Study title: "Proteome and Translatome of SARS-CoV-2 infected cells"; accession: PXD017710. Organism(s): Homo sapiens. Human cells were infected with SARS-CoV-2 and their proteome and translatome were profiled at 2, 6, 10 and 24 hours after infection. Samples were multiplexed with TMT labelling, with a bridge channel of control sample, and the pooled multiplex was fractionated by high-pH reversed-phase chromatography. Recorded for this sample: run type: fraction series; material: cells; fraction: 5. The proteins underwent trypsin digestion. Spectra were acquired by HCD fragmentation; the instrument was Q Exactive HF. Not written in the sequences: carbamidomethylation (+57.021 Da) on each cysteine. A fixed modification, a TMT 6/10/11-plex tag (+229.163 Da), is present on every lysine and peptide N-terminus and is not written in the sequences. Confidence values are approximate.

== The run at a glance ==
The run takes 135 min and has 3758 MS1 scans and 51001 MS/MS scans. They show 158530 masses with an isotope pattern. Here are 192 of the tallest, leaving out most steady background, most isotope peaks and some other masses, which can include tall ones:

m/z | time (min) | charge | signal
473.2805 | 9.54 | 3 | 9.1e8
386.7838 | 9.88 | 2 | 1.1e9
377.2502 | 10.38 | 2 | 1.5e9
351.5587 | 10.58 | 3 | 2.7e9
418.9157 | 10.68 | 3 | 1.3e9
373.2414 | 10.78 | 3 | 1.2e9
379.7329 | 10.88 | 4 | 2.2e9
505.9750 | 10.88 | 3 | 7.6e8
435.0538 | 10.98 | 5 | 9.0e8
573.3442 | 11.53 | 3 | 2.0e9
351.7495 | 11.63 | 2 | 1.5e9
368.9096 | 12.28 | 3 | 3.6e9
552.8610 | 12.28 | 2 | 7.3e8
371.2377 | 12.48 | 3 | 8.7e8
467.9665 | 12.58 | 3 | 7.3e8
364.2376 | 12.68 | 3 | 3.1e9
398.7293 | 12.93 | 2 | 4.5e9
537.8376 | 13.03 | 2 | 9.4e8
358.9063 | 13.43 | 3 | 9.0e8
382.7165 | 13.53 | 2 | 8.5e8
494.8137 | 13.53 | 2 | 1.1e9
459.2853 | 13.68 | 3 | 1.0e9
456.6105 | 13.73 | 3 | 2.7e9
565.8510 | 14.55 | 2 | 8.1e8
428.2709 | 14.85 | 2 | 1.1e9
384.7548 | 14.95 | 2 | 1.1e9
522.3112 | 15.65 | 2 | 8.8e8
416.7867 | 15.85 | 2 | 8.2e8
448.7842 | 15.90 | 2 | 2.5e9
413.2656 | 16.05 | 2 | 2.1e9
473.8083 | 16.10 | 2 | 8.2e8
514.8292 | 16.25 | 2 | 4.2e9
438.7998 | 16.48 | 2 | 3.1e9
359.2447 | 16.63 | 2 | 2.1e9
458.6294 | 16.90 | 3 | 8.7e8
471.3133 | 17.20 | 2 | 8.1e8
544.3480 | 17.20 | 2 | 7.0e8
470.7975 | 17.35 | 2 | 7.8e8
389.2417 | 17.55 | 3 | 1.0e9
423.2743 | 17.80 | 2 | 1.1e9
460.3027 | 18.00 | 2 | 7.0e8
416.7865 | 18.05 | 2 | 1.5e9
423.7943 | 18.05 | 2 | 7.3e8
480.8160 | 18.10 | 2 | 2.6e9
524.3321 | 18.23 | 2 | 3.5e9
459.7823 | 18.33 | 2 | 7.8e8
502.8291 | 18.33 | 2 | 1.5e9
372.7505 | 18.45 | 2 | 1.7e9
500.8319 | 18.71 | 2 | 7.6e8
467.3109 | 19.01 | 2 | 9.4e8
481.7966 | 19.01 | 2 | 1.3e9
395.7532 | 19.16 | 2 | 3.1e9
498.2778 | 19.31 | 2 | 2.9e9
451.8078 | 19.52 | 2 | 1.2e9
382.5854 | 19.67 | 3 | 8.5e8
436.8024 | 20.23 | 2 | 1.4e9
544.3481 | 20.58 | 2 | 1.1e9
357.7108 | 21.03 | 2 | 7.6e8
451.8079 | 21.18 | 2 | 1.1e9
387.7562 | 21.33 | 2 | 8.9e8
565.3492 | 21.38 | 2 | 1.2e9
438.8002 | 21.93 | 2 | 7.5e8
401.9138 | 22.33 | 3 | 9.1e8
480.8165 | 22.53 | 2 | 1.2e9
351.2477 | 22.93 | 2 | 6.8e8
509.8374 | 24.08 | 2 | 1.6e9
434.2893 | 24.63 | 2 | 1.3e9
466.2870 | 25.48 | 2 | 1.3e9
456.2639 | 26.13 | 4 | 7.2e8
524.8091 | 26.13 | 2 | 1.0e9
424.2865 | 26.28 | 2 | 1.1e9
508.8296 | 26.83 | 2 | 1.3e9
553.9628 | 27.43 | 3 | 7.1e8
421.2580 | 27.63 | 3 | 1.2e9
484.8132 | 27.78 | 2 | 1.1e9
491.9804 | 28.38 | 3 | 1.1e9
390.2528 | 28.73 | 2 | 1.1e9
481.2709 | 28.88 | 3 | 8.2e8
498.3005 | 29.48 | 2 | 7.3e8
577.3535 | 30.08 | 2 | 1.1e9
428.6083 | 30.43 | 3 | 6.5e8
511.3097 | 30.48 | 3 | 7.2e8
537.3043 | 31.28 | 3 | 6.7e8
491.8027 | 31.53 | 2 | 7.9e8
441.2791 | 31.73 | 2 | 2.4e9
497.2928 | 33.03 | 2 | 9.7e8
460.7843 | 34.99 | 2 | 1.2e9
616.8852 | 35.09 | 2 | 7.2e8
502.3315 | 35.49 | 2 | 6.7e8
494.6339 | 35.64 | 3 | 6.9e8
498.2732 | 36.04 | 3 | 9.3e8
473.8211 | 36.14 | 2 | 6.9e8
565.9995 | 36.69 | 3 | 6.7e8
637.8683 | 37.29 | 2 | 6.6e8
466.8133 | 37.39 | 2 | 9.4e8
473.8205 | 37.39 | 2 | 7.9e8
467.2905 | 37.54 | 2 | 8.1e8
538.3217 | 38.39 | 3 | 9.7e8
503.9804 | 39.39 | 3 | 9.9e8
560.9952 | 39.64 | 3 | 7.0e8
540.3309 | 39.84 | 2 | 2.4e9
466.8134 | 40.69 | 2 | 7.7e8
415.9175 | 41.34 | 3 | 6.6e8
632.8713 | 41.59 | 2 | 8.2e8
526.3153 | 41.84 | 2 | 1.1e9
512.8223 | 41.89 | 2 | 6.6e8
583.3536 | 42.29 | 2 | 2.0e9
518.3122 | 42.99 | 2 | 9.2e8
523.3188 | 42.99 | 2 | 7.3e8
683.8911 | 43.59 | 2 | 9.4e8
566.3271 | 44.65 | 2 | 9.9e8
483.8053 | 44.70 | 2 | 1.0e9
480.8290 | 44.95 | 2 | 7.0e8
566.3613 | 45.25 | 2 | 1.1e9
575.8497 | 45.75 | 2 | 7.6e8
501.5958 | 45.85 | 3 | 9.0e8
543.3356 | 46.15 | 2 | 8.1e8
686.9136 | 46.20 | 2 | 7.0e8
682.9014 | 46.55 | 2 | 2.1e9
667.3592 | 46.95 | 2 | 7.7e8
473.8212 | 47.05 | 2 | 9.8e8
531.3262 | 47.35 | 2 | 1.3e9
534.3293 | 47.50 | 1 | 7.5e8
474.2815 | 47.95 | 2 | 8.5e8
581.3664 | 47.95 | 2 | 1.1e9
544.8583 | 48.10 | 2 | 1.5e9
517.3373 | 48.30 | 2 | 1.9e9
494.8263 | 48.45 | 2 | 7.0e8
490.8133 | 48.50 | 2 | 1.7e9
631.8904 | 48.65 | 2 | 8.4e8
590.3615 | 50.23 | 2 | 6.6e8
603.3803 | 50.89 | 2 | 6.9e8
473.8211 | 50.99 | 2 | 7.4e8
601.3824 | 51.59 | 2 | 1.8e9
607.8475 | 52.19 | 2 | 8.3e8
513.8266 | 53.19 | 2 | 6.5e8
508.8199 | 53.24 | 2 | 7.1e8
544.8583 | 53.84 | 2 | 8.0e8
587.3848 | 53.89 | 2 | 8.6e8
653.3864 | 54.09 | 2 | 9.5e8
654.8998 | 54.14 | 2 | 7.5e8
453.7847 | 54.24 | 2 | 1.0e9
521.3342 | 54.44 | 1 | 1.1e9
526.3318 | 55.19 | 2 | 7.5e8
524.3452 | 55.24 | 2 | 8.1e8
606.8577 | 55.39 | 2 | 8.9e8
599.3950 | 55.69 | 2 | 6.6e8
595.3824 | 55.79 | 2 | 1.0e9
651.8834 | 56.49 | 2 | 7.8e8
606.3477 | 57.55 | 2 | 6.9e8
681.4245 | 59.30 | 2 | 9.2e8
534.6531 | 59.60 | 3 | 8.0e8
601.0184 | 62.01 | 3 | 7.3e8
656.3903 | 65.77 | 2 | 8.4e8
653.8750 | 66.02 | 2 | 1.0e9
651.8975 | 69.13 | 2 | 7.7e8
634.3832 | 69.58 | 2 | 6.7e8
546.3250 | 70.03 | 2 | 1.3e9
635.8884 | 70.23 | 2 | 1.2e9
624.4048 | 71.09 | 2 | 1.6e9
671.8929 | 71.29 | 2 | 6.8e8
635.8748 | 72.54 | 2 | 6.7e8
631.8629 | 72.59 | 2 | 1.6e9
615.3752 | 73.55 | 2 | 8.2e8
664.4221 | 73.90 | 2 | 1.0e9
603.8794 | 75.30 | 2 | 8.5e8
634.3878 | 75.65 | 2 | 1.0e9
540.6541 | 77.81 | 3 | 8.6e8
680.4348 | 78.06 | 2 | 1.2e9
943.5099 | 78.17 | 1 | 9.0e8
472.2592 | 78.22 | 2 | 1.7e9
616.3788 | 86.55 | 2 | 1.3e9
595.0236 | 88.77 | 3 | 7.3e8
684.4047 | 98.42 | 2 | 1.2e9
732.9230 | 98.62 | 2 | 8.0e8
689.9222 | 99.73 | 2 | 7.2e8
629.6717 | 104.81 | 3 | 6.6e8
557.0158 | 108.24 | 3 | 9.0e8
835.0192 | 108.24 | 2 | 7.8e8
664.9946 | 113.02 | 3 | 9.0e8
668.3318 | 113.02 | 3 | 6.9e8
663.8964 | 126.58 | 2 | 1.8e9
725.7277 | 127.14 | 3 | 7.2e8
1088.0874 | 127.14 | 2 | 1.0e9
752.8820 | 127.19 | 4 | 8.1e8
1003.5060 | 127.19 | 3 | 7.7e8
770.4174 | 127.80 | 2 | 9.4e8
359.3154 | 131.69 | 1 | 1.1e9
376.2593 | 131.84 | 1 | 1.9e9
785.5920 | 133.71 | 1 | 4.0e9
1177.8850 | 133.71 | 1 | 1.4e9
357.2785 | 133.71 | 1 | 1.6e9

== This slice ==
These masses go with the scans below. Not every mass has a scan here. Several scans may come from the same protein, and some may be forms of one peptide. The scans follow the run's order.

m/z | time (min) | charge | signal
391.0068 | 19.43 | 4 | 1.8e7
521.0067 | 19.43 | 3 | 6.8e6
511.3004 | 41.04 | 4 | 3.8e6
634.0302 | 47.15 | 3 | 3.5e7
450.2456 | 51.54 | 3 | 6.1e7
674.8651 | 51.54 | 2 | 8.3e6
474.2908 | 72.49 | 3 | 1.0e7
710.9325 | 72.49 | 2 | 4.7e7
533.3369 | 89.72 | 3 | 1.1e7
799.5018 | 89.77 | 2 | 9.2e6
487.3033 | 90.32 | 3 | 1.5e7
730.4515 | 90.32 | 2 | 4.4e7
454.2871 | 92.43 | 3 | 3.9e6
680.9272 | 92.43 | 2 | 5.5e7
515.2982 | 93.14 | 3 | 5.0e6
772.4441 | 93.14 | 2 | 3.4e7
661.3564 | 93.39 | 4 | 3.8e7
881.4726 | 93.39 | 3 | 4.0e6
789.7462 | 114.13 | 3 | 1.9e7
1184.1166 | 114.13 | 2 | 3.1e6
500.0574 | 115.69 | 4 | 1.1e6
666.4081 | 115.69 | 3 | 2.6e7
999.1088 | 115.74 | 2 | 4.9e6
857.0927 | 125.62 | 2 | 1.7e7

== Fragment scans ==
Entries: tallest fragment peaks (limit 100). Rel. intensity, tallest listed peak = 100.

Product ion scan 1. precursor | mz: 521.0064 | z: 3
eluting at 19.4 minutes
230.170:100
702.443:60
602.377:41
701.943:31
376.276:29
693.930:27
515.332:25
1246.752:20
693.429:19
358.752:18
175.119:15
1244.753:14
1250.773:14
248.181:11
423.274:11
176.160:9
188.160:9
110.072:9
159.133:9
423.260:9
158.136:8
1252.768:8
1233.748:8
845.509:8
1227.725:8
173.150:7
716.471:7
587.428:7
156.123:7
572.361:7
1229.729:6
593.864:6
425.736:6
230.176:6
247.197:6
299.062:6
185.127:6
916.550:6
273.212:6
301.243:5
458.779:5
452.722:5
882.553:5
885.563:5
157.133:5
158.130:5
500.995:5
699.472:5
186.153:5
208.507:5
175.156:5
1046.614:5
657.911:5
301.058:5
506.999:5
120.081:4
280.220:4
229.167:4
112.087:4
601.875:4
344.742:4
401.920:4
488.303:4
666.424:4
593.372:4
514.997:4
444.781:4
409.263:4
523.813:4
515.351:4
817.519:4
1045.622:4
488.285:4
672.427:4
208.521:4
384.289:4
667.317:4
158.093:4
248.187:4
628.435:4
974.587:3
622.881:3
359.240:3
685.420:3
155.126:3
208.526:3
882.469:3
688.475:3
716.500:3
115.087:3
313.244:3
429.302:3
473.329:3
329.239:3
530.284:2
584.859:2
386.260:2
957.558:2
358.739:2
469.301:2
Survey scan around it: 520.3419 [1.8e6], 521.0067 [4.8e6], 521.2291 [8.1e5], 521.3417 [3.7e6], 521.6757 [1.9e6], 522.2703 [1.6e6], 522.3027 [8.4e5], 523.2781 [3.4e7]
Possible peptides:
1. KEEAIRK (95%)
Source protein: Desmoplakin (DSP, P15924)
Assigned peaks: 112.087 imm R-NH3 | 230.170 intact tag | 358.739 b2^2 | 358.752 y4^2 | 376.276 y1 | 423.260 b3^2 | 423.274 y5^2 | 458.779 b4^2 | 515.332 parent-NH3^3 | 515.351 y2-NH3 | 584.859 b6-NH3^2 | 587.428 b1 | 593.372 b6^2 | 628.435 y3-NH3 | 688.475 a2 | 699.472 y4-NH3 | 716.471 b2 | 716.500 y4 | 817.519 a3 | 845.509 b3 | 916.550 b4 | 957.558 y6-NH3 | 974.587 y6

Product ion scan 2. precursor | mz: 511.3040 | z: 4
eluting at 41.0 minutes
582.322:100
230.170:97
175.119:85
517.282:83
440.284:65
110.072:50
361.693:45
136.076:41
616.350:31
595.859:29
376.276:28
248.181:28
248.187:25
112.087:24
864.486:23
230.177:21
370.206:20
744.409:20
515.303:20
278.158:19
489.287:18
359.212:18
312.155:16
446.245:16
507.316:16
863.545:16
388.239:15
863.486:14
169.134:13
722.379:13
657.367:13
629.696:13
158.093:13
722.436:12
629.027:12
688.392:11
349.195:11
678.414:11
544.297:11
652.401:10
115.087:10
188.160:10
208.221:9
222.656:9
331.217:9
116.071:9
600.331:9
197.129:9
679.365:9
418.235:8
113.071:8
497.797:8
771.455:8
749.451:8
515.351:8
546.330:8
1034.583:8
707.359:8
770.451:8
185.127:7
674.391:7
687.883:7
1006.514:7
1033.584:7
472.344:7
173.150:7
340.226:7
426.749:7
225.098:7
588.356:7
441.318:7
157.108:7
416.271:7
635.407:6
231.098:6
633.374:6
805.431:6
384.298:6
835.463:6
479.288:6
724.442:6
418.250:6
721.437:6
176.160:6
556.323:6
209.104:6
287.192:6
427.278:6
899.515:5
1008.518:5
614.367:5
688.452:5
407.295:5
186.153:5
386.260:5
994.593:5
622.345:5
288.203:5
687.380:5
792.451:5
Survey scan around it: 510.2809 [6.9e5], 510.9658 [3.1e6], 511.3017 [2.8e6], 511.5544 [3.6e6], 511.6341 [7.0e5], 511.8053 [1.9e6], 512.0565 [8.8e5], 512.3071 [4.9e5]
Possible peptides:
1. ESHRLPVDIAYKR (99%)
Source protein: Desmoplakin (DSP, P15924)
Assigned peaks: 110.072 imm H | 112.087 imm R-NH3 | 136.076 imm Y | 157.108 y1-H2O | 158.093 y1-NH3 | 175.119 y1 | 230.170 intact tag | 312.155 internal PVD | 331.217 a1 | 359.212 b1 | 361.693 b4-NH3^2 | 370.206 b4^2 | 418.235 b5-NH3^2 | 418.250 a2 | 426.749 b5^2 | 440.284 y5^2 | 446.245 b2 | 489.287 y6-NH3^2 | 497.797 y6^2 | 515.351 y2-NH3 | 582.322 b8^2 | 595.859 y8^2 | 652.401 y9^2 | 678.414 y3-NH3 | 722.379 b4-NH3 | 749.451 y4-NH3 | 835.463 b5-NH3 | 994.593 y6
Apparently also in the isolation window: GTEVQLTELRR, 3+, precursor 510.97. Ions: 388.239 b2 | 517.282 b3 | 616.350 b4 | 674.391 y5 | 744.409 b5

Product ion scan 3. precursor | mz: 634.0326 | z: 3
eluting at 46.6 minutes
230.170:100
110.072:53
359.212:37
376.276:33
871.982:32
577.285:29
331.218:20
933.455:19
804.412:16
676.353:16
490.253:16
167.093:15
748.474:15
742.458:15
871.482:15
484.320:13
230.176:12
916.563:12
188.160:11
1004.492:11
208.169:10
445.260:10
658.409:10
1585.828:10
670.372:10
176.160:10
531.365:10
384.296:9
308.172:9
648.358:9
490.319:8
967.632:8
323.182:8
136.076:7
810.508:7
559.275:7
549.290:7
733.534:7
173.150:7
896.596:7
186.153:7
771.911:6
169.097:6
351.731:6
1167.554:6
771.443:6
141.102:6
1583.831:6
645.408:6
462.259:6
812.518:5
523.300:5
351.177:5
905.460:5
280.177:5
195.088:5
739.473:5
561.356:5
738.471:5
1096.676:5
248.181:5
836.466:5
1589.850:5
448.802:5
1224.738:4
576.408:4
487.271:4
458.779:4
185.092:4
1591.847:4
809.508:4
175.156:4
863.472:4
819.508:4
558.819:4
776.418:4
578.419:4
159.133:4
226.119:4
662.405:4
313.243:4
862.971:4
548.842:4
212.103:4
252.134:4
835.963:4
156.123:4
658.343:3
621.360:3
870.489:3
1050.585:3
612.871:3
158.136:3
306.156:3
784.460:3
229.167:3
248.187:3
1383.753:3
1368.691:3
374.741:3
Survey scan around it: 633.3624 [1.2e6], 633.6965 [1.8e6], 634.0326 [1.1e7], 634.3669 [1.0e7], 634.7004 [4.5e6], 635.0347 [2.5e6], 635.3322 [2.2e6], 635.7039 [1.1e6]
Possible peptides:
1. EMSVQEAYKK (99%)
Source protein: Desmoplakin (DSP, P15924)
Assigned peaks: 136.076 imm Y | 230.170 intact tag | 331.218 a1 | 359.212 b1 | 376.276 y1 | 448.802 y3^2 | 462.259 a2 | 484.320 y4^2 | 490.253 b2 | 548.842 y5^2 | 549.290 a3 | 559.275 b3-H2O | 577.285 b3 | 612.871 y6^2 | 648.358 a4 | 658.343 b4-H2O | 662.405 y7^2 | 676.353 b4 | 733.534 y2 | 771.443 y9^2 | 776.418 a5 | 804.412 b5 | 896.596 y3 | 905.460 a6 | 933.455 b6 | 967.632 y4 | 1004.492 b7 | 1096.676 y5 | 1167.554 b8 | 1224.738 y6

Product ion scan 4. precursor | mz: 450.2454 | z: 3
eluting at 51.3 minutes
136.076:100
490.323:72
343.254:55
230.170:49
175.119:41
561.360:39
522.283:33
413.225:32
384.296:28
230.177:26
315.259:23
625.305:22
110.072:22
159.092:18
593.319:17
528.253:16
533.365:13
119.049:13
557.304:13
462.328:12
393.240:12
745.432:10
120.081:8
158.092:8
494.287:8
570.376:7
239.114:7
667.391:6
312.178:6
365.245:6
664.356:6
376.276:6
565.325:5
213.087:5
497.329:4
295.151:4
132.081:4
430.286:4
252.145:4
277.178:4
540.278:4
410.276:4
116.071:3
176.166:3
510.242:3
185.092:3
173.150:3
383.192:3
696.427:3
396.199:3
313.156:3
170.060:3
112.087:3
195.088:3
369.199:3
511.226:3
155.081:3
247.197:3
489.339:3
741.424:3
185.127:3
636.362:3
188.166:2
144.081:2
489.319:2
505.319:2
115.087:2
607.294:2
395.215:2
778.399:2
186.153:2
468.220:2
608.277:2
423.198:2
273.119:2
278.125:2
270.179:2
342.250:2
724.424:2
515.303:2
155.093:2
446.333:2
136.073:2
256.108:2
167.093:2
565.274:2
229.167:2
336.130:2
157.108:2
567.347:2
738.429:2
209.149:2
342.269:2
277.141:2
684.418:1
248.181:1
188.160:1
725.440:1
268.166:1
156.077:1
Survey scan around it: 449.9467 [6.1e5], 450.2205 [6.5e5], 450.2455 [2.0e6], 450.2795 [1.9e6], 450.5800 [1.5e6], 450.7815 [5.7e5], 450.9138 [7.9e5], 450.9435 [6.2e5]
Possible peptides:
1. LFAYPDTHR (99%)
Source protein: Catalase (CAT, P04040)
Assigned peaks: 110.072 imm H | 112.087 imm R-NH3 | 120.081 imm F | 136.076 imm Y | 157.108 y1-H2O | 158.092 y1-NH3 | 175.119 y1 | 185.092 internal PD-CO | 213.087 internal PD | 230.170 intact tag | 239.114 internal TH | 295.151 y2-NH3 | 312.178 y2 | 313.156 y5^2 | 315.259 a1 | 343.254 b1 | 395.215 y3-H2O | 396.199 y3-NH3 | 413.225 y3 | 462.328 a2 | 490.323 b2 | 510.242 y4-H2O | 511.226 y4-NH3 | 528.253 y4 | 533.365 a3 | 561.360 b3 | 607.294 y5-H2O | 608.277 y5-NH3 | 625.305 y5 | 696.427 a4 | 724.424 b4

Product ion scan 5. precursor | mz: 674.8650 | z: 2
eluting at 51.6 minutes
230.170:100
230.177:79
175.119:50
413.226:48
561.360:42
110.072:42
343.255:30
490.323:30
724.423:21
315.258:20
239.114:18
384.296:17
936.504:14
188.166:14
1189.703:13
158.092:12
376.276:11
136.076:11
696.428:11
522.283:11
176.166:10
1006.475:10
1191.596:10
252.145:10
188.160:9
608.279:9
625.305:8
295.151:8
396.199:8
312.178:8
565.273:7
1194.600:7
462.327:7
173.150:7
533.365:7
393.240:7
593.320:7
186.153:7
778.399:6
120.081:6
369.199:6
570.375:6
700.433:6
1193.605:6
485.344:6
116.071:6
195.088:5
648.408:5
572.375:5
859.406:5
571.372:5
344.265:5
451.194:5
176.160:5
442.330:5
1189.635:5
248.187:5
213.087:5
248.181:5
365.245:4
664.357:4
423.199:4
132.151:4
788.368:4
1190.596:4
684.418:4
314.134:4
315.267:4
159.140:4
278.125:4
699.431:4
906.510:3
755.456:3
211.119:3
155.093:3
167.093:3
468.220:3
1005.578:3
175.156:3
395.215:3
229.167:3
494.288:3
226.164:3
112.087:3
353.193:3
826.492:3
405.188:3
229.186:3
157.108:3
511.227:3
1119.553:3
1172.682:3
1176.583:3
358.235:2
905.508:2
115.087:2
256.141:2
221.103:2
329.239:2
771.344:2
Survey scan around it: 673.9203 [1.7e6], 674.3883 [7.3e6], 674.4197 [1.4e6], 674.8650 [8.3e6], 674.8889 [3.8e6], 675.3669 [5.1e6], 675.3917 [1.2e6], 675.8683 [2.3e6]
Same neutral mass as scan 4, in a different charge state and at about the same time. The peaks in common include scan 4's b1, b2, b3, b4, y1, y2, y3 and y5.
Possible peptides:
1. LFAYPDTHR (99%)
Source protein: Catalase (CAT, P04040)
Assigned peaks: 110.072 imm H | 112.087 imm R-NH3 | 120.081 imm F | 136.076 imm Y | 157.108 y1-H2O | 158.092 y1-NH3 | 175.119 y1 | 211.119 internal TH-CO | 213.087 internal PD | 221.103 internal TH-H2O | 230.170 intact tag | 239.114 internal TH | 295.151 y2-NH3 | 312.178 y2 | 314.134 internal PDT | 315.258 a1 | 343.255 b1 | 395.215 y3-H2O | 396.199 y3-NH3 | 413.226 y3 | 451.194 internal PDTH | 462.327 a2 | 490.323 b2 | 511.227 y4-NH3 | 533.365 a3 | 561.360 b3 | 608.279 y5-NH3 | 625.305 y5 | 696.428 a4 | 724.423 b4 | 771.344 y6-NH3 | 788.368 y6 | 859.406 y7 | 936.504 b6 | 1006.475 y8

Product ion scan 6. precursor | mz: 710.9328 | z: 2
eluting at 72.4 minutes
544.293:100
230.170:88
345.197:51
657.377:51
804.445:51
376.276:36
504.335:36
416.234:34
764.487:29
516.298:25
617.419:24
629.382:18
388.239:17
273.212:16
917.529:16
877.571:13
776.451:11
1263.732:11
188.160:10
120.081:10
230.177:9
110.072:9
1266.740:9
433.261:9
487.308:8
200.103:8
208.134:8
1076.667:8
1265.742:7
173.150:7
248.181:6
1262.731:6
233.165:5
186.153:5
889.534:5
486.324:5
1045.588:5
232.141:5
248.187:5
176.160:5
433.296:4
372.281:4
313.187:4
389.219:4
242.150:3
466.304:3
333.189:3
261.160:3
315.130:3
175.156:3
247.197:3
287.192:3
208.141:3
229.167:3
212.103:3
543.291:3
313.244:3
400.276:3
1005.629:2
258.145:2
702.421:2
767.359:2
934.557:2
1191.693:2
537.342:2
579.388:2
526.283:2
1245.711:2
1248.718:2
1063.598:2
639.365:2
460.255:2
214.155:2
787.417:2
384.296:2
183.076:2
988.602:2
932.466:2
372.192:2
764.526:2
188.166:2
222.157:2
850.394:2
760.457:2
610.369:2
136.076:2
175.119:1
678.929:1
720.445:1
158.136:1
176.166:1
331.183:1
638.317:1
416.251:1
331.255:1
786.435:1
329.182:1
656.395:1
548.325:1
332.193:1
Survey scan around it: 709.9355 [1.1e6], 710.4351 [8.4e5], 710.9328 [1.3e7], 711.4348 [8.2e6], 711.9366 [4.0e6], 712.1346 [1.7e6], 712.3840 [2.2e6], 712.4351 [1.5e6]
Possible peptides:
1. DAQIFIQK (50%)
2. DAQLFIQK (50%)
Leucine and isoleucine cannot be told apart here.
Source protein: Catalase (CAT, P04040)
Assigned peaks for the first candidate: 120.081 imm F | 200.103 internal AQ | 214.155 internal QI-CO | 230.170 intact tag | 233.165 internal IF-CO | 242.150 internal QI | 261.160 internal IF | 313.187 internal AQI | 345.197 b1 | 376.276 y1 | 388.239 a2 | 389.219 internal QIF | 416.234 b2 | 460.255 internal AQIF | 486.324 y2-H2O | 487.308 y2-NH3 | 504.335 y2 | 516.298 a3 | 526.283 b3-H2O | 544.293 b3 | 617.419 y3 | 629.382 a4 | 639.365 b4-H2O | 657.377 b4 | 702.421 parent-NH3^2 | 764.487 y4 | 776.451 a5 | 786.435 b5-H2O | 787.417 b5-NH3 | 804.445 b5 | 877.571 y5 | 889.534 a6 | 917.529 b6 | 988.602 y6-NH3 | 1005.629 y6 | 1045.588 b7 | 1076.667 y7

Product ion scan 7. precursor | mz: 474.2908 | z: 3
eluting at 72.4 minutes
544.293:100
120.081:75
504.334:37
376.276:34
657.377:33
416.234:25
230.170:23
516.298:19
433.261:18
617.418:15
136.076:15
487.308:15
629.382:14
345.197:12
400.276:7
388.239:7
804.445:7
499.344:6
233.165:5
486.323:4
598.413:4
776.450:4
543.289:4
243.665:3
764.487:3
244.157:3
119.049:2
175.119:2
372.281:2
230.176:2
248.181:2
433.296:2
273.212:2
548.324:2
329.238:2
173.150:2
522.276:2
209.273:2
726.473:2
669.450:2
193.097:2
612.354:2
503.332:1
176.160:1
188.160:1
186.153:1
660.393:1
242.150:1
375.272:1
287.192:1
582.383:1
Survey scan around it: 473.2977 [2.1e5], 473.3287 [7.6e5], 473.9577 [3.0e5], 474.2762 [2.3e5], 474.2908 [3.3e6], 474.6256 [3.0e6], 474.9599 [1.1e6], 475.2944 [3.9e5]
Possible peptides:
1. DAQIFIQK (50%)
2. DAQLFIQK (50%)
Leucine and isoleucine cannot be told apart here.
Source protein: Catalase (CAT, P04040)
Assigned peaks for the first candidate: 120.081 imm F | 230.170 intact tag | 242.150 internal QI | 244.157 y2-NH3^2 | 345.197 b1 | 376.276 y1 | 388.239 a2 | 416.234 b2 | 486.323 y2-H2O | 487.308 y2-NH3 | 504.334 y2 | 516.298 a3 | 544.293 b3 | 617.418 y3 | 629.382 a4 | 657.377 b4 | 764.487 y4 | 776.450 a5 | 804.445 b5

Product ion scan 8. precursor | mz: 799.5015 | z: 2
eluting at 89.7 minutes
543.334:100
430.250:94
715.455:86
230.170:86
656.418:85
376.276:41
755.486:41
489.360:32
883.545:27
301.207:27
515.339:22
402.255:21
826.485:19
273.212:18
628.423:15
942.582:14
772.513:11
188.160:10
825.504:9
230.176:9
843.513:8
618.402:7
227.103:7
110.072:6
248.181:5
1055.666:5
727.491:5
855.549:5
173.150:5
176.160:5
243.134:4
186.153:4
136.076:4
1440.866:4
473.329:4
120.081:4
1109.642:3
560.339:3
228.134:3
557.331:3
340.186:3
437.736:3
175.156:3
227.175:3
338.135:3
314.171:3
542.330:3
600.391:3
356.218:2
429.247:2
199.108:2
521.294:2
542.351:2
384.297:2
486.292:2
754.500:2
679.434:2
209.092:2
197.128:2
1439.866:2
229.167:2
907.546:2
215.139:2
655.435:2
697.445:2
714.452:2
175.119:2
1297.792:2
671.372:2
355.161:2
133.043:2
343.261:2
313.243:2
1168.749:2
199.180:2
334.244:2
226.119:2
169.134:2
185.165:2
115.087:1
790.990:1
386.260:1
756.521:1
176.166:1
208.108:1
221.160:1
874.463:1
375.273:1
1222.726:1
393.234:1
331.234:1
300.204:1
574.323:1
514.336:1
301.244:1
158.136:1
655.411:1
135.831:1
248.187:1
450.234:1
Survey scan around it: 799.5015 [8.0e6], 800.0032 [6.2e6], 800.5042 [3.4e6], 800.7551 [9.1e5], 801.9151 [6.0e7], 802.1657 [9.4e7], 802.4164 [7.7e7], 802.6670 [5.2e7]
Possible peptides:
1. AELIVQPELK (99%)
Source protein: Desmoplakin (DSP, P15924)
Assigned peaks: 199.108 internal PE-CO | 199.180 internal LI-CO | 209.092 internal PE-H2O | 215.139 internal EL-CO | 226.119 internal QP | 227.103 internal PE | 227.175 internal LI | 228.134 internal VQ | 230.170 intact tag | 243.134 internal EL | 273.212 a1 | 301.207 b1 | 340.186 internal PEL | 355.161 internal QPE | 356.218 internal ELI | 376.276 y1 | 402.255 a2 | 430.250 b2 | 489.360 y2 | 515.339 a3 | 543.334 b3 | 600.391 y3-H2O | 618.402 y3 | 628.423 a4 | 656.418 b4 | 697.445 y4-H2O | 715.455 y4 | 727.491 a5 | 755.486 b5 | 790.990 parent-NH3^2 | 825.504 y5-H2O | 826.485 y5-NH3 | 843.513 y5 | 855.549 a6 | 883.545 b6 | 942.582 y6 | 1055.666 y7 | 1109.642 b8 | 1168.749 y8 | 1222.726 b9 | 1297.792 y9

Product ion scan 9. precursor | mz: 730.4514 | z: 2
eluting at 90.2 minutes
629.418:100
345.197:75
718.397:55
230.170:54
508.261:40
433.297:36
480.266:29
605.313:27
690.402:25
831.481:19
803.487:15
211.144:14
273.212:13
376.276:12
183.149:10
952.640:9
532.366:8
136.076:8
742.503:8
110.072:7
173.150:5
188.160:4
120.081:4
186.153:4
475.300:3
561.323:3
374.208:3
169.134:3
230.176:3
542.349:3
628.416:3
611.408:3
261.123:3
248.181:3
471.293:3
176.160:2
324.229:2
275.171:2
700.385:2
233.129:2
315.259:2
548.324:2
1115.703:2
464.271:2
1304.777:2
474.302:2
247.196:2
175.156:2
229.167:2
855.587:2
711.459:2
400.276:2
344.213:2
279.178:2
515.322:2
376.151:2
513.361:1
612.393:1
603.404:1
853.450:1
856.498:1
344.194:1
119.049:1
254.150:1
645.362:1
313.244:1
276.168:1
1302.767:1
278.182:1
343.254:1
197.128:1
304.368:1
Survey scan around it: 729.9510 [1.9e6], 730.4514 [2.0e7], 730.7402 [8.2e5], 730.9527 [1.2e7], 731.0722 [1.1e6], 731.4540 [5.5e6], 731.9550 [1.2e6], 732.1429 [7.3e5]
Possible peptides:
1. DYPLIPVGK (99%)
Source protein: Catalase (CAT, P04040)
Assigned peaks: 136.076 imm Y | 169.134 internal PV-CO | 183.149 internal PL-CO | 197.128 internal PV | 211.144 internal PL | 230.170 intact tag | 233.129 internal YP-CO | 254.150 internal PVG | 261.123 internal YP | 324.229 internal PLI | 345.197 b1 | 374.208 internal YPL | 376.276 y1 | 433.297 y2 | 480.266 a2 | 508.261 b2 | 532.366 y3 | 605.313 b3 | 611.408 y4-H2O | 612.393 y4-NH3 | 629.418 y4 | 690.402 a4 | 700.385 b4-H2O | 718.397 b4 | 742.503 y5 | 803.487 a5 | 831.481 b5 | 855.587 y6 | 952.640 y7 | 1115.703 y8

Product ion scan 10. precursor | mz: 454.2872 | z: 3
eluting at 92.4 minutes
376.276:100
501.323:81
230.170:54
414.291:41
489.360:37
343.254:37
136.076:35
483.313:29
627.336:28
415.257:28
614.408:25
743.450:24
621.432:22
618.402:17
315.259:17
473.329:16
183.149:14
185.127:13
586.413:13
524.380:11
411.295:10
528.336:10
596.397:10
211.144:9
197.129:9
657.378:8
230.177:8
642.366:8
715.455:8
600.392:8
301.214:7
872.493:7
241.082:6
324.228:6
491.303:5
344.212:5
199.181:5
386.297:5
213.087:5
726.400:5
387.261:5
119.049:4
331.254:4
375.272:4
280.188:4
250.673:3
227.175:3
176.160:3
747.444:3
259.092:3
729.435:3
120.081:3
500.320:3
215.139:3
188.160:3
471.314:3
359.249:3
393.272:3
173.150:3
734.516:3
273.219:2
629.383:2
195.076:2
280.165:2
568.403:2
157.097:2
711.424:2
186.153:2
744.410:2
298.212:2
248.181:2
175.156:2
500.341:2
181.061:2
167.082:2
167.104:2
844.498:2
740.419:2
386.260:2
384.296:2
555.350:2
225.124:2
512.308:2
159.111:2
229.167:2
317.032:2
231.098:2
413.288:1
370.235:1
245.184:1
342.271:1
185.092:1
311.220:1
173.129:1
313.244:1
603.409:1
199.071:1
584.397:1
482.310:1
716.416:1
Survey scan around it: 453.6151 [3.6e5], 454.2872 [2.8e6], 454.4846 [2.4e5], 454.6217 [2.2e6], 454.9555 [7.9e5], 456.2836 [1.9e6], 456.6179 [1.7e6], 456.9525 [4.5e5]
Possible peptides:
1. LASLEELK (99%)
Source protein: Desmoplakin (DSP, P15924)
Assigned peaks: 230.170 intact tag | 231.098 internal EE-CO | 241.082 internal EE-H2O | 245.184 y2^2 | 259.092 internal EE | 315.259 a1 | 343.254 b1 | 359.249 y1-NH3 | 376.276 y1 | 386.297 a2 | 414.291 b2 | 473.329 a3 | 483.313 b3-H2O | 489.360 y2 | 501.323 b3 | 586.413 a4 | 596.397 b4-H2O | 600.392 y3-H2O | 614.408 b4 | 618.402 y3 | 715.455 a5 | 729.435 y4-H2O | 743.450 b5 | 747.444 y4 | 844.498 a6 | 872.493 b6

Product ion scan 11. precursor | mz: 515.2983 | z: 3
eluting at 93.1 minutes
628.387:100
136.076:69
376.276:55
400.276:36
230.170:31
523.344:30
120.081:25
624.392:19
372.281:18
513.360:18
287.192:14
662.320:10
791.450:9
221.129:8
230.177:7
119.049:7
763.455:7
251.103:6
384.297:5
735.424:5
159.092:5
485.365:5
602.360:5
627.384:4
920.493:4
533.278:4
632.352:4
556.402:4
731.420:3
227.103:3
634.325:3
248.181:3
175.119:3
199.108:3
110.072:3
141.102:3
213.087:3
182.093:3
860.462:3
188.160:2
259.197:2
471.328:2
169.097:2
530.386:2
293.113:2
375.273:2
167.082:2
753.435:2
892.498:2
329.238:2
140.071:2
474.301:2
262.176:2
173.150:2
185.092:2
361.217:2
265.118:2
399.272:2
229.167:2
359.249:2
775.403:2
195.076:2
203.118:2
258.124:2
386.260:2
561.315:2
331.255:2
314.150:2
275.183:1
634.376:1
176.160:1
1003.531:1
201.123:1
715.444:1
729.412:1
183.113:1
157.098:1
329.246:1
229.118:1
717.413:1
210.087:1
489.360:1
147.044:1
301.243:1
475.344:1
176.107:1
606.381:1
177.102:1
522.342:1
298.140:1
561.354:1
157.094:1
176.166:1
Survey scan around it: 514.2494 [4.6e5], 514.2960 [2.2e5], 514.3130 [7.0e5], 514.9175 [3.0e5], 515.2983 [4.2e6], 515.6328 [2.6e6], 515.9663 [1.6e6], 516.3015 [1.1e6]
Possible peptides:
1. GLIDYETFK (99%)
Source protein: Desmoplakin (DSP, P15924)
Assigned peaks: 120.081 imm F | 136.076 imm Y | 201.123 internal ID-CO | 229.118 internal ID | 230.170 intact tag | 259.197 a1 | 262.176 y2^2 | 265.118 internal YE-CO | 287.192 b1 | 293.113 internal YE | 359.249 y1-NH3 | 372.281 a2 | 376.276 y1 | 400.276 b2 | 485.365 a3 | 513.360 b3 | 523.344 y2 | 606.381 y3-H2O | 624.392 y3 | 628.387 b4 | 735.424 y4-H2O | 753.435 y4 | 763.455 a5 | 791.450 b5 | 892.498 a6 | 920.493 b6 | 1003.531 b7-H2O

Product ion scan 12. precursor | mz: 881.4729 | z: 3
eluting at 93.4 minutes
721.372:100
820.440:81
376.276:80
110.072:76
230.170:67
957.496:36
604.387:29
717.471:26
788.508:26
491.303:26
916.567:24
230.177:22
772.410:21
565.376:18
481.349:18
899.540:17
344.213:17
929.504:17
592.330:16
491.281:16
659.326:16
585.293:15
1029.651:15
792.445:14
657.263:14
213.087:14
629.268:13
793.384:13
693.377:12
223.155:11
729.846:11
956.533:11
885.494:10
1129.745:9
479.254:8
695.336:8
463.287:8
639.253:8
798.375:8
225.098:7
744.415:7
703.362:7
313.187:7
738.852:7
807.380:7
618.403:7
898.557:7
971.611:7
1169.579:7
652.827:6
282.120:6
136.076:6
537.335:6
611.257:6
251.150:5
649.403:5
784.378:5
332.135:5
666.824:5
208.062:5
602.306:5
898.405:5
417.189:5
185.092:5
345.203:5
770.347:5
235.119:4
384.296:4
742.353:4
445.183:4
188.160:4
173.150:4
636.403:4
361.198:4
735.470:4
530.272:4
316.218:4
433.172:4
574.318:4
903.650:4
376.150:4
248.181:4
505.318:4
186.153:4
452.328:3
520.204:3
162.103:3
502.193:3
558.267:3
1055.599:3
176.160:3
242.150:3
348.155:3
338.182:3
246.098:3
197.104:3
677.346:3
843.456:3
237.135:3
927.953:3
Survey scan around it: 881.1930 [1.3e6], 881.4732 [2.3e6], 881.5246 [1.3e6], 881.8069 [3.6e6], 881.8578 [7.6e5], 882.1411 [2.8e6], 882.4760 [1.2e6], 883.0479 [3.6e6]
Possible peptides:
1. NFTEVHPDYGSHIQALLDK (99%)
Source protein: Catalase (CAT, P04040)
Assigned peaks: 110.072 imm H | 136.076 imm Y | 185.092 internal PD-CO | 197.104 internal SH-CO | 213.087 internal PD | 223.155 internal HI-CO | 225.098 internal SH | 230.170 intact tag | 235.119 internal HP | 237.135 internal VH | 242.150 internal IQ | 251.150 internal HI | 282.120 internal GSH | 313.187 internal IQA | 316.218 a1 | 338.182 internal SHI | 344.213 b1 | 376.150 internal PDY | 376.276 y1 | 433.172 internal PDYG | 445.183 internal YGSH | 463.287 a2 | 479.254 b6^2 | 491.281 b2 | 491.303 y2 | 520.204 internal PDYGS | 574.318 b3-H2O | 585.293 b8^2 | 592.330 b3 | 604.387 y3 | 657.263 internal PDYGSH | 666.824 b9^2 | 693.377 a4 | 695.336 b10^2 | 703.362 b4-H2O | 717.471 y4 | 721.372 b4 | 729.846 b11-H2O^2 | 738.852 b11^2 | 788.508 y5 | 792.445 a5 | 798.375 b12-H2O^2 | 807.380 b12^2 | 820.440 b5 | 843.456 y13^2 | 898.557 y6-H2O | 899.540 y6-NH3 | 916.567 y6 | 927.953 b14^2 | 929.504 a6 | 957.496 b6 | 1029.651 y7 | 1169.579 b8

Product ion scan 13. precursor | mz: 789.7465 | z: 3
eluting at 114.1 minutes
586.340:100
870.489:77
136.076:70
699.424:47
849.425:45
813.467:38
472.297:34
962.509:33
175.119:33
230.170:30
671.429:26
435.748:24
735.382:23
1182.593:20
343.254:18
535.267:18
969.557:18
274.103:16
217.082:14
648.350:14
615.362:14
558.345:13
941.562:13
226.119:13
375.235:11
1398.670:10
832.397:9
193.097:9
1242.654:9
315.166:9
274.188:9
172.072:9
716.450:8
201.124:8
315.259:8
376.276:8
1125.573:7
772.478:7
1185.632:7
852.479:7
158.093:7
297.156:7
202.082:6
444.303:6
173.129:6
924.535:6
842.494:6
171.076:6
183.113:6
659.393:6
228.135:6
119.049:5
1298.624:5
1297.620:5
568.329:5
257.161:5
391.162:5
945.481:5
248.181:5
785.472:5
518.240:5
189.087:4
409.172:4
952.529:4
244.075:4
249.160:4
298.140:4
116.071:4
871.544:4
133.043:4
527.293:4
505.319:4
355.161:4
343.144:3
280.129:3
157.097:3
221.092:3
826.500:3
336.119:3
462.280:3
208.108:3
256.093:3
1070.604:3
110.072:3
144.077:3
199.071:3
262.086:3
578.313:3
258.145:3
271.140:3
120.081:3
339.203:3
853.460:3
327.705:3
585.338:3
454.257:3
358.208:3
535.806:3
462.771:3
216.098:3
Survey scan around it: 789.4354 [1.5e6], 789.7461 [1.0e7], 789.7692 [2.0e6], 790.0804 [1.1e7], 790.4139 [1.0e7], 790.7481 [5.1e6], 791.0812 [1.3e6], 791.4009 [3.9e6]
Possible peptides:
1. LENINGVTDGYLNSLCTVR (99%)
Source protein: Desmoplakin (DSP, P15924)
Assigned peaks: 133.043 imm C(cam) | 136.076 imm Y | 144.077 internal NG-CO | 157.097 internal GV | 158.093 y1-NH3 | 172.072 internal NG | 173.129 internal VT-CO | 175.119 y1 | 183.113 internal VT-H2O | 189.087 internal TD-CO | 193.097 internal GY-CO | 199.071 internal TD-H2O | 201.124 internal VT | 202.082 internal NS | 217.082 internal TD | 221.092 internal GY | 228.135 internal NI | 230.170 intact tag | 244.075 internal CT-H2O | 256.093 internal TDG-H2O | 257.161 y2-NH3 | 258.145 internal GVT | 262.086 internal CT | 271.140 internal NGV | 274.103 internal TDG | 274.188 y2 | 297.156 internal LNS-H2O | 315.166 internal LNS | 315.259 a1 | 336.119 internal DGY | 343.254 b1 | 358.208 y3-NH3 | 375.235 y3 | 444.303 a2 | 472.297 b2 | 518.240 y4-NH3 | 535.267 y4 | 558.345 a3 | 568.329 b3-H2O | 586.340 b3 | 648.350 y5 | 671.429 a4 | 699.424 b4 | 735.382 y6 | 785.472 a5 | 813.467 b5 | 832.397 y7-NH3 | 842.494 a6 | 849.425 y7 | 852.479 b6-H2O | 853.460 b6-NH3 | 870.489 b6 | 941.562 a7 | 945.481 y8-NH3 | 952.529 b7-NH3 | 962.509 y8 | 969.557 b7 | 1070.604 b8 | 1125.573 y9 | 1182.593 y10 | 1185.632 b9 | 1242.654 b10 | 1297.620 y11 | 1298.624 y11+i | 1398.670 y12

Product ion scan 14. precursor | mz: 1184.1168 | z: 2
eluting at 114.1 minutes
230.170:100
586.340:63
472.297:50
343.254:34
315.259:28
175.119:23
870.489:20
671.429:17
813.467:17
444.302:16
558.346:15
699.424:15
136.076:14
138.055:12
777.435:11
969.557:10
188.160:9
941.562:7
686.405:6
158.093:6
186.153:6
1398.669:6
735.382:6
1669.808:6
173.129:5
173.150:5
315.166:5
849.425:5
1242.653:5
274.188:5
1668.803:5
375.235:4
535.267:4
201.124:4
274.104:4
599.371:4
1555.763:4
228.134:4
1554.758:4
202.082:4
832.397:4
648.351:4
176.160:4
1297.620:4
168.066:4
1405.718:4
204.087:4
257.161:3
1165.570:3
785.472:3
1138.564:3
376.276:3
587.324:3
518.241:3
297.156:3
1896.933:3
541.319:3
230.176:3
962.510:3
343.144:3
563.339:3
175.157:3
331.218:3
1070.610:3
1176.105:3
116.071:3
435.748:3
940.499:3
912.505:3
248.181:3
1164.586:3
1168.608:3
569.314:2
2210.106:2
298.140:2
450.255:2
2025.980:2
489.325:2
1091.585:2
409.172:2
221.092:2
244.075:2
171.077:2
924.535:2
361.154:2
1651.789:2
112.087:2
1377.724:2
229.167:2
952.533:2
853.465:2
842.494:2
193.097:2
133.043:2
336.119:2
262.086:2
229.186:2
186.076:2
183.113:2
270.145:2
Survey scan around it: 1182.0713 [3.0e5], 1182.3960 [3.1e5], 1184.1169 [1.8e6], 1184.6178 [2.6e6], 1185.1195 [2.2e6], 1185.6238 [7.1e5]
The same neutral mass as scan 13, in a different charge state and at about the same time. The peaks in common include that scan's y3, y4, y5, y6, y7, y8, y11 and y12.
Possible peptides:
1. LENINGVTDGYLNSLCTVR (99%)
Source protein: Desmoplakin (DSP, P15924)
Assigned peaks: 112.087 imm R-NH3 | 133.043 imm C(cam) | 136.076 imm Y | 158.093 y1-NH3 | 173.129 internal VT-CO | 175.119 y1 | 183.113 internal VT-H2O | 193.097 internal GY-CO | 201.124 internal VT | 202.082 internal NS | 221.092 internal GY | 228.134 internal NI | 230.170 intact tag | 244.075 internal CT-H2O | 257.161 y2-NH3 | 262.086 internal CT | 274.104 internal TDG | 274.188 y2 | 297.156 internal LNS-H2O | 315.166 internal LNS | 315.259 a1 | 336.119 internal DGY | 343.144 internal SLC-H2O | 343.254 b1 | 361.154 internal SLC | 375.235 y3 | 444.302 a2 | 472.297 b2 | 518.241 y4-NH3 | 535.267 y4 | 558.346 a3 | 569.314 b3-NH3 | 586.340 b3 | 648.351 y5 | 671.429 a4 | 699.424 b4 | 735.382 y6 | 785.472 a5 | 813.467 b5 | 832.397 y7-NH3 | 842.494 a6 | 849.425 y7 | 853.465 b6-NH3 | 870.489 b6 | 941.562 a7 | 952.533 b7-NH3 | 962.510 y8 | 969.557 b7 | 1070.610 b8 | 1164.586 y10-H2O | 1165.570 y10-NH3 | 1168.608 b9-NH3 | 1242.653 b10 | 1297.620 y11 | 1377.724 a11 | 1398.669 y12 | 1405.718 b11 | 1554.758 y14 | 1555.763 y14+i | 1651.789 y15-NH3 | 1668.803 y15 | 1669.808 y15+i

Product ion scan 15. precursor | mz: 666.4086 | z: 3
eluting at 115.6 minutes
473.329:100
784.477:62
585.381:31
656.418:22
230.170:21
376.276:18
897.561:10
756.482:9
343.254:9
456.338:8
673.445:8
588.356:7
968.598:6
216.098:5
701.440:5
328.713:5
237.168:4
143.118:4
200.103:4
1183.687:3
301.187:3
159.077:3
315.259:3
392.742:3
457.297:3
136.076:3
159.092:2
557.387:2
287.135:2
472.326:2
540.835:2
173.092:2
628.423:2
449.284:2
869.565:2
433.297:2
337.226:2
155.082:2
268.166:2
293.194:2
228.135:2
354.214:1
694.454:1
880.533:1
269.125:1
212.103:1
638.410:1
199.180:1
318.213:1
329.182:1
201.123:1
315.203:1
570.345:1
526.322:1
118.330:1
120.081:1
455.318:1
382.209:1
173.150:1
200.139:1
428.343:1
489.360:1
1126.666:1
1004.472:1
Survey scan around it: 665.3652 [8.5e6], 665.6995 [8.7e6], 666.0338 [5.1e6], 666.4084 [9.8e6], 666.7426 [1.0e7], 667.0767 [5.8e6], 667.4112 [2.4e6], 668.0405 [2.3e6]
Possible peptides:
1. LLEAQIATGGIIDPK (99%)
Source protein: Desmoplakin (DSP, P15924)
Assigned peaks: 155.082 internal AT-H2O | 159.077 internal TG | 173.092 internal AT | 200.103 internal AQ | 216.098 internal TGG | 228.135 internal GGI | 230.170 intact tag | 237.168 y2^2 | 287.135 internal ATGG | 315.259 a1 | 329.182 internal TGGI | 343.254 b1 | 376.276 y1 | 428.343 a2 | 455.318 y2-H2O | 456.338 b2 | 473.329 y2 | 557.387 a3 | 570.345 y3-H2O | 585.381 b3 | 588.356 y3 | 628.423 a4 | 638.410 b4-H2O | 656.418 b4 | 701.440 y4 | 756.482 a5 | 784.477 b5 | 869.565 a6 | 880.533 b6-NH3 | 897.561 b6 | 968.598 b7 | 1126.666 b9 | 1183.687 b10

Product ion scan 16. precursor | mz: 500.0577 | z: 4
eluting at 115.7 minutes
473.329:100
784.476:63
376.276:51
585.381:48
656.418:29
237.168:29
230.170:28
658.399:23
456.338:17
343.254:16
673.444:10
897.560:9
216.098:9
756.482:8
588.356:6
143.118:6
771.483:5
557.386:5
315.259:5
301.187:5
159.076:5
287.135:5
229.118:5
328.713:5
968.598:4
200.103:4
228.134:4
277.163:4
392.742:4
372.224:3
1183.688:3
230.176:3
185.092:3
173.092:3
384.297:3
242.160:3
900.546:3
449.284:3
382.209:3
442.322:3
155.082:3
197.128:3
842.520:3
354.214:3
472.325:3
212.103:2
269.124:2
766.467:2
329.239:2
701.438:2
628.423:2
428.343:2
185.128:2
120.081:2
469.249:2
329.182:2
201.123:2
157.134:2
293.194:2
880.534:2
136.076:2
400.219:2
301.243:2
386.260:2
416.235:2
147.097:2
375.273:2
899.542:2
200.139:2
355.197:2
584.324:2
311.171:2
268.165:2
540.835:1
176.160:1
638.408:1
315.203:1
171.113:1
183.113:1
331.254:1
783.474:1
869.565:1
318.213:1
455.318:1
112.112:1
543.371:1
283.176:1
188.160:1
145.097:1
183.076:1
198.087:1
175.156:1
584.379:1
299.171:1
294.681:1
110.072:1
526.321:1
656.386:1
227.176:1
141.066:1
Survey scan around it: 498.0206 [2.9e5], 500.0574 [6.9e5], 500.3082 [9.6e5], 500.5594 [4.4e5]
Same neutral mass as scan 15, at another charge and at about the same time. Shared peaks include scan 15's b6, b7, b10, y1, y2, y2^2, y3 and y4.
Possible peptides:
1. LLEAQIATGGIIDPK (99%)
Source protein: Desmoplakin (DSP, P15924)
Assigned peaks: 141.066 internal TG-H2O | 143.118 internal GI-CO | 145.097 internal AT-CO | 155.082 internal AT-H2O | 157.134 internal IA-CO | 159.076 internal TG | 171.113 internal GI | 173.092 internal AT | 185.128 internal IA | 198.087 internal TGG-H2O | 200.103 internal AQ | 201.123 internal ID-CO | 216.098 internal TGG | 227.176 internal II | 228.134 internal GGI | 229.118 internal ID | 230.170 intact tag | 237.168 y2^2 | 287.135 internal ATGG | 294.681 y3^2 | 315.259 a1 | 329.182 internal TGGI | 343.254 b1 | 376.276 y1 | 428.343 a2 | 455.318 y2-H2O | 456.338 b2 | 473.329 y2 | 557.386 a3 | 585.381 b3 | 588.356 y3 | 628.423 a4 | 638.408 b4-H2O | 656.418 b4 | 701.438 y4 | 756.482 a5 | 766.467 b5-H2O | 784.476 b5 | 869.565 a6 | 880.534 b6-NH3 | 897.560 b6 | 968.598 b7 | 1183.688 b10

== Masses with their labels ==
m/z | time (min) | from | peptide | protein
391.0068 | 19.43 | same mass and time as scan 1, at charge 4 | KEEAIRK | DSP
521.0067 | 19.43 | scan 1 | KEEAIRK | DSP
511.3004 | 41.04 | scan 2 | ESHRLPVDIAYKR | DSP
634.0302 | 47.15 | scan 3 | EMSVQEAYKK | DSP
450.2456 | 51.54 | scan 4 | LFAYPDTHR | CAT
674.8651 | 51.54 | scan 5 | LFAYPDTHR | CAT
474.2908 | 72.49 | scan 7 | DAQIFIQK (I or L uncertain) | CAT
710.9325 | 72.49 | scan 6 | DAQIFIQK (I or L uncertain) | CAT
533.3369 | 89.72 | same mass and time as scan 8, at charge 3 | AELIVQPELK | DSP
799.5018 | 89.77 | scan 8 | AELIVQPELK | DSP
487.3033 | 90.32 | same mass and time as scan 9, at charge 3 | DYPLIPVGK | CAT
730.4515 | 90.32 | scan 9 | DYPLIPVGK | CAT
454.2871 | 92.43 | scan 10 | LASLEELK | DSP
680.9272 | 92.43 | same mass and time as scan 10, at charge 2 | LASLEELK | DSP
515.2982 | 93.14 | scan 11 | GLIDYETFK | DSP
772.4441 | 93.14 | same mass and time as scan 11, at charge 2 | GLIDYETFK | DSP
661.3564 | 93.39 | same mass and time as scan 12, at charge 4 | NFTEVHPDYGSHIQALLDK | CAT
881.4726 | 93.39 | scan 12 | NFTEVHPDYGSHIQALLDK | CAT
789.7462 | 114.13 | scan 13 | LENINGVTDGYLNSLCTVR | DSP
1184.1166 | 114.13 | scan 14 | LENINGVTDGYLNSLCTVR | DSP
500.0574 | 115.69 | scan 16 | LLEAQIATGGIIDPK | DSP
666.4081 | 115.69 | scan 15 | LLEAQIATGGIIDPK | DSP
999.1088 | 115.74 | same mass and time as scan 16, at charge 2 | LLEAQIATGGIIDPK | DSP
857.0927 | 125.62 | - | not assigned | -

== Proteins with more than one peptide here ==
- Scans 1, 2, 3, 8, 10, 11, 13, 14, 15 and 16: 8 peptides of Desmoplakin (DSP, P15924). These scans cover residues 85-94, 753-771, 1076-1083, 1874-1880, 2367-2394 and 2476-2494 of its 2871 residues.
- Scans 4, 5, 6, 7, 9 and 12: 4 peptides of Catalase (CAT, P04040). These scans cover residues 307-315, 355-363, 469-476 and 481-499 of its 527 residues.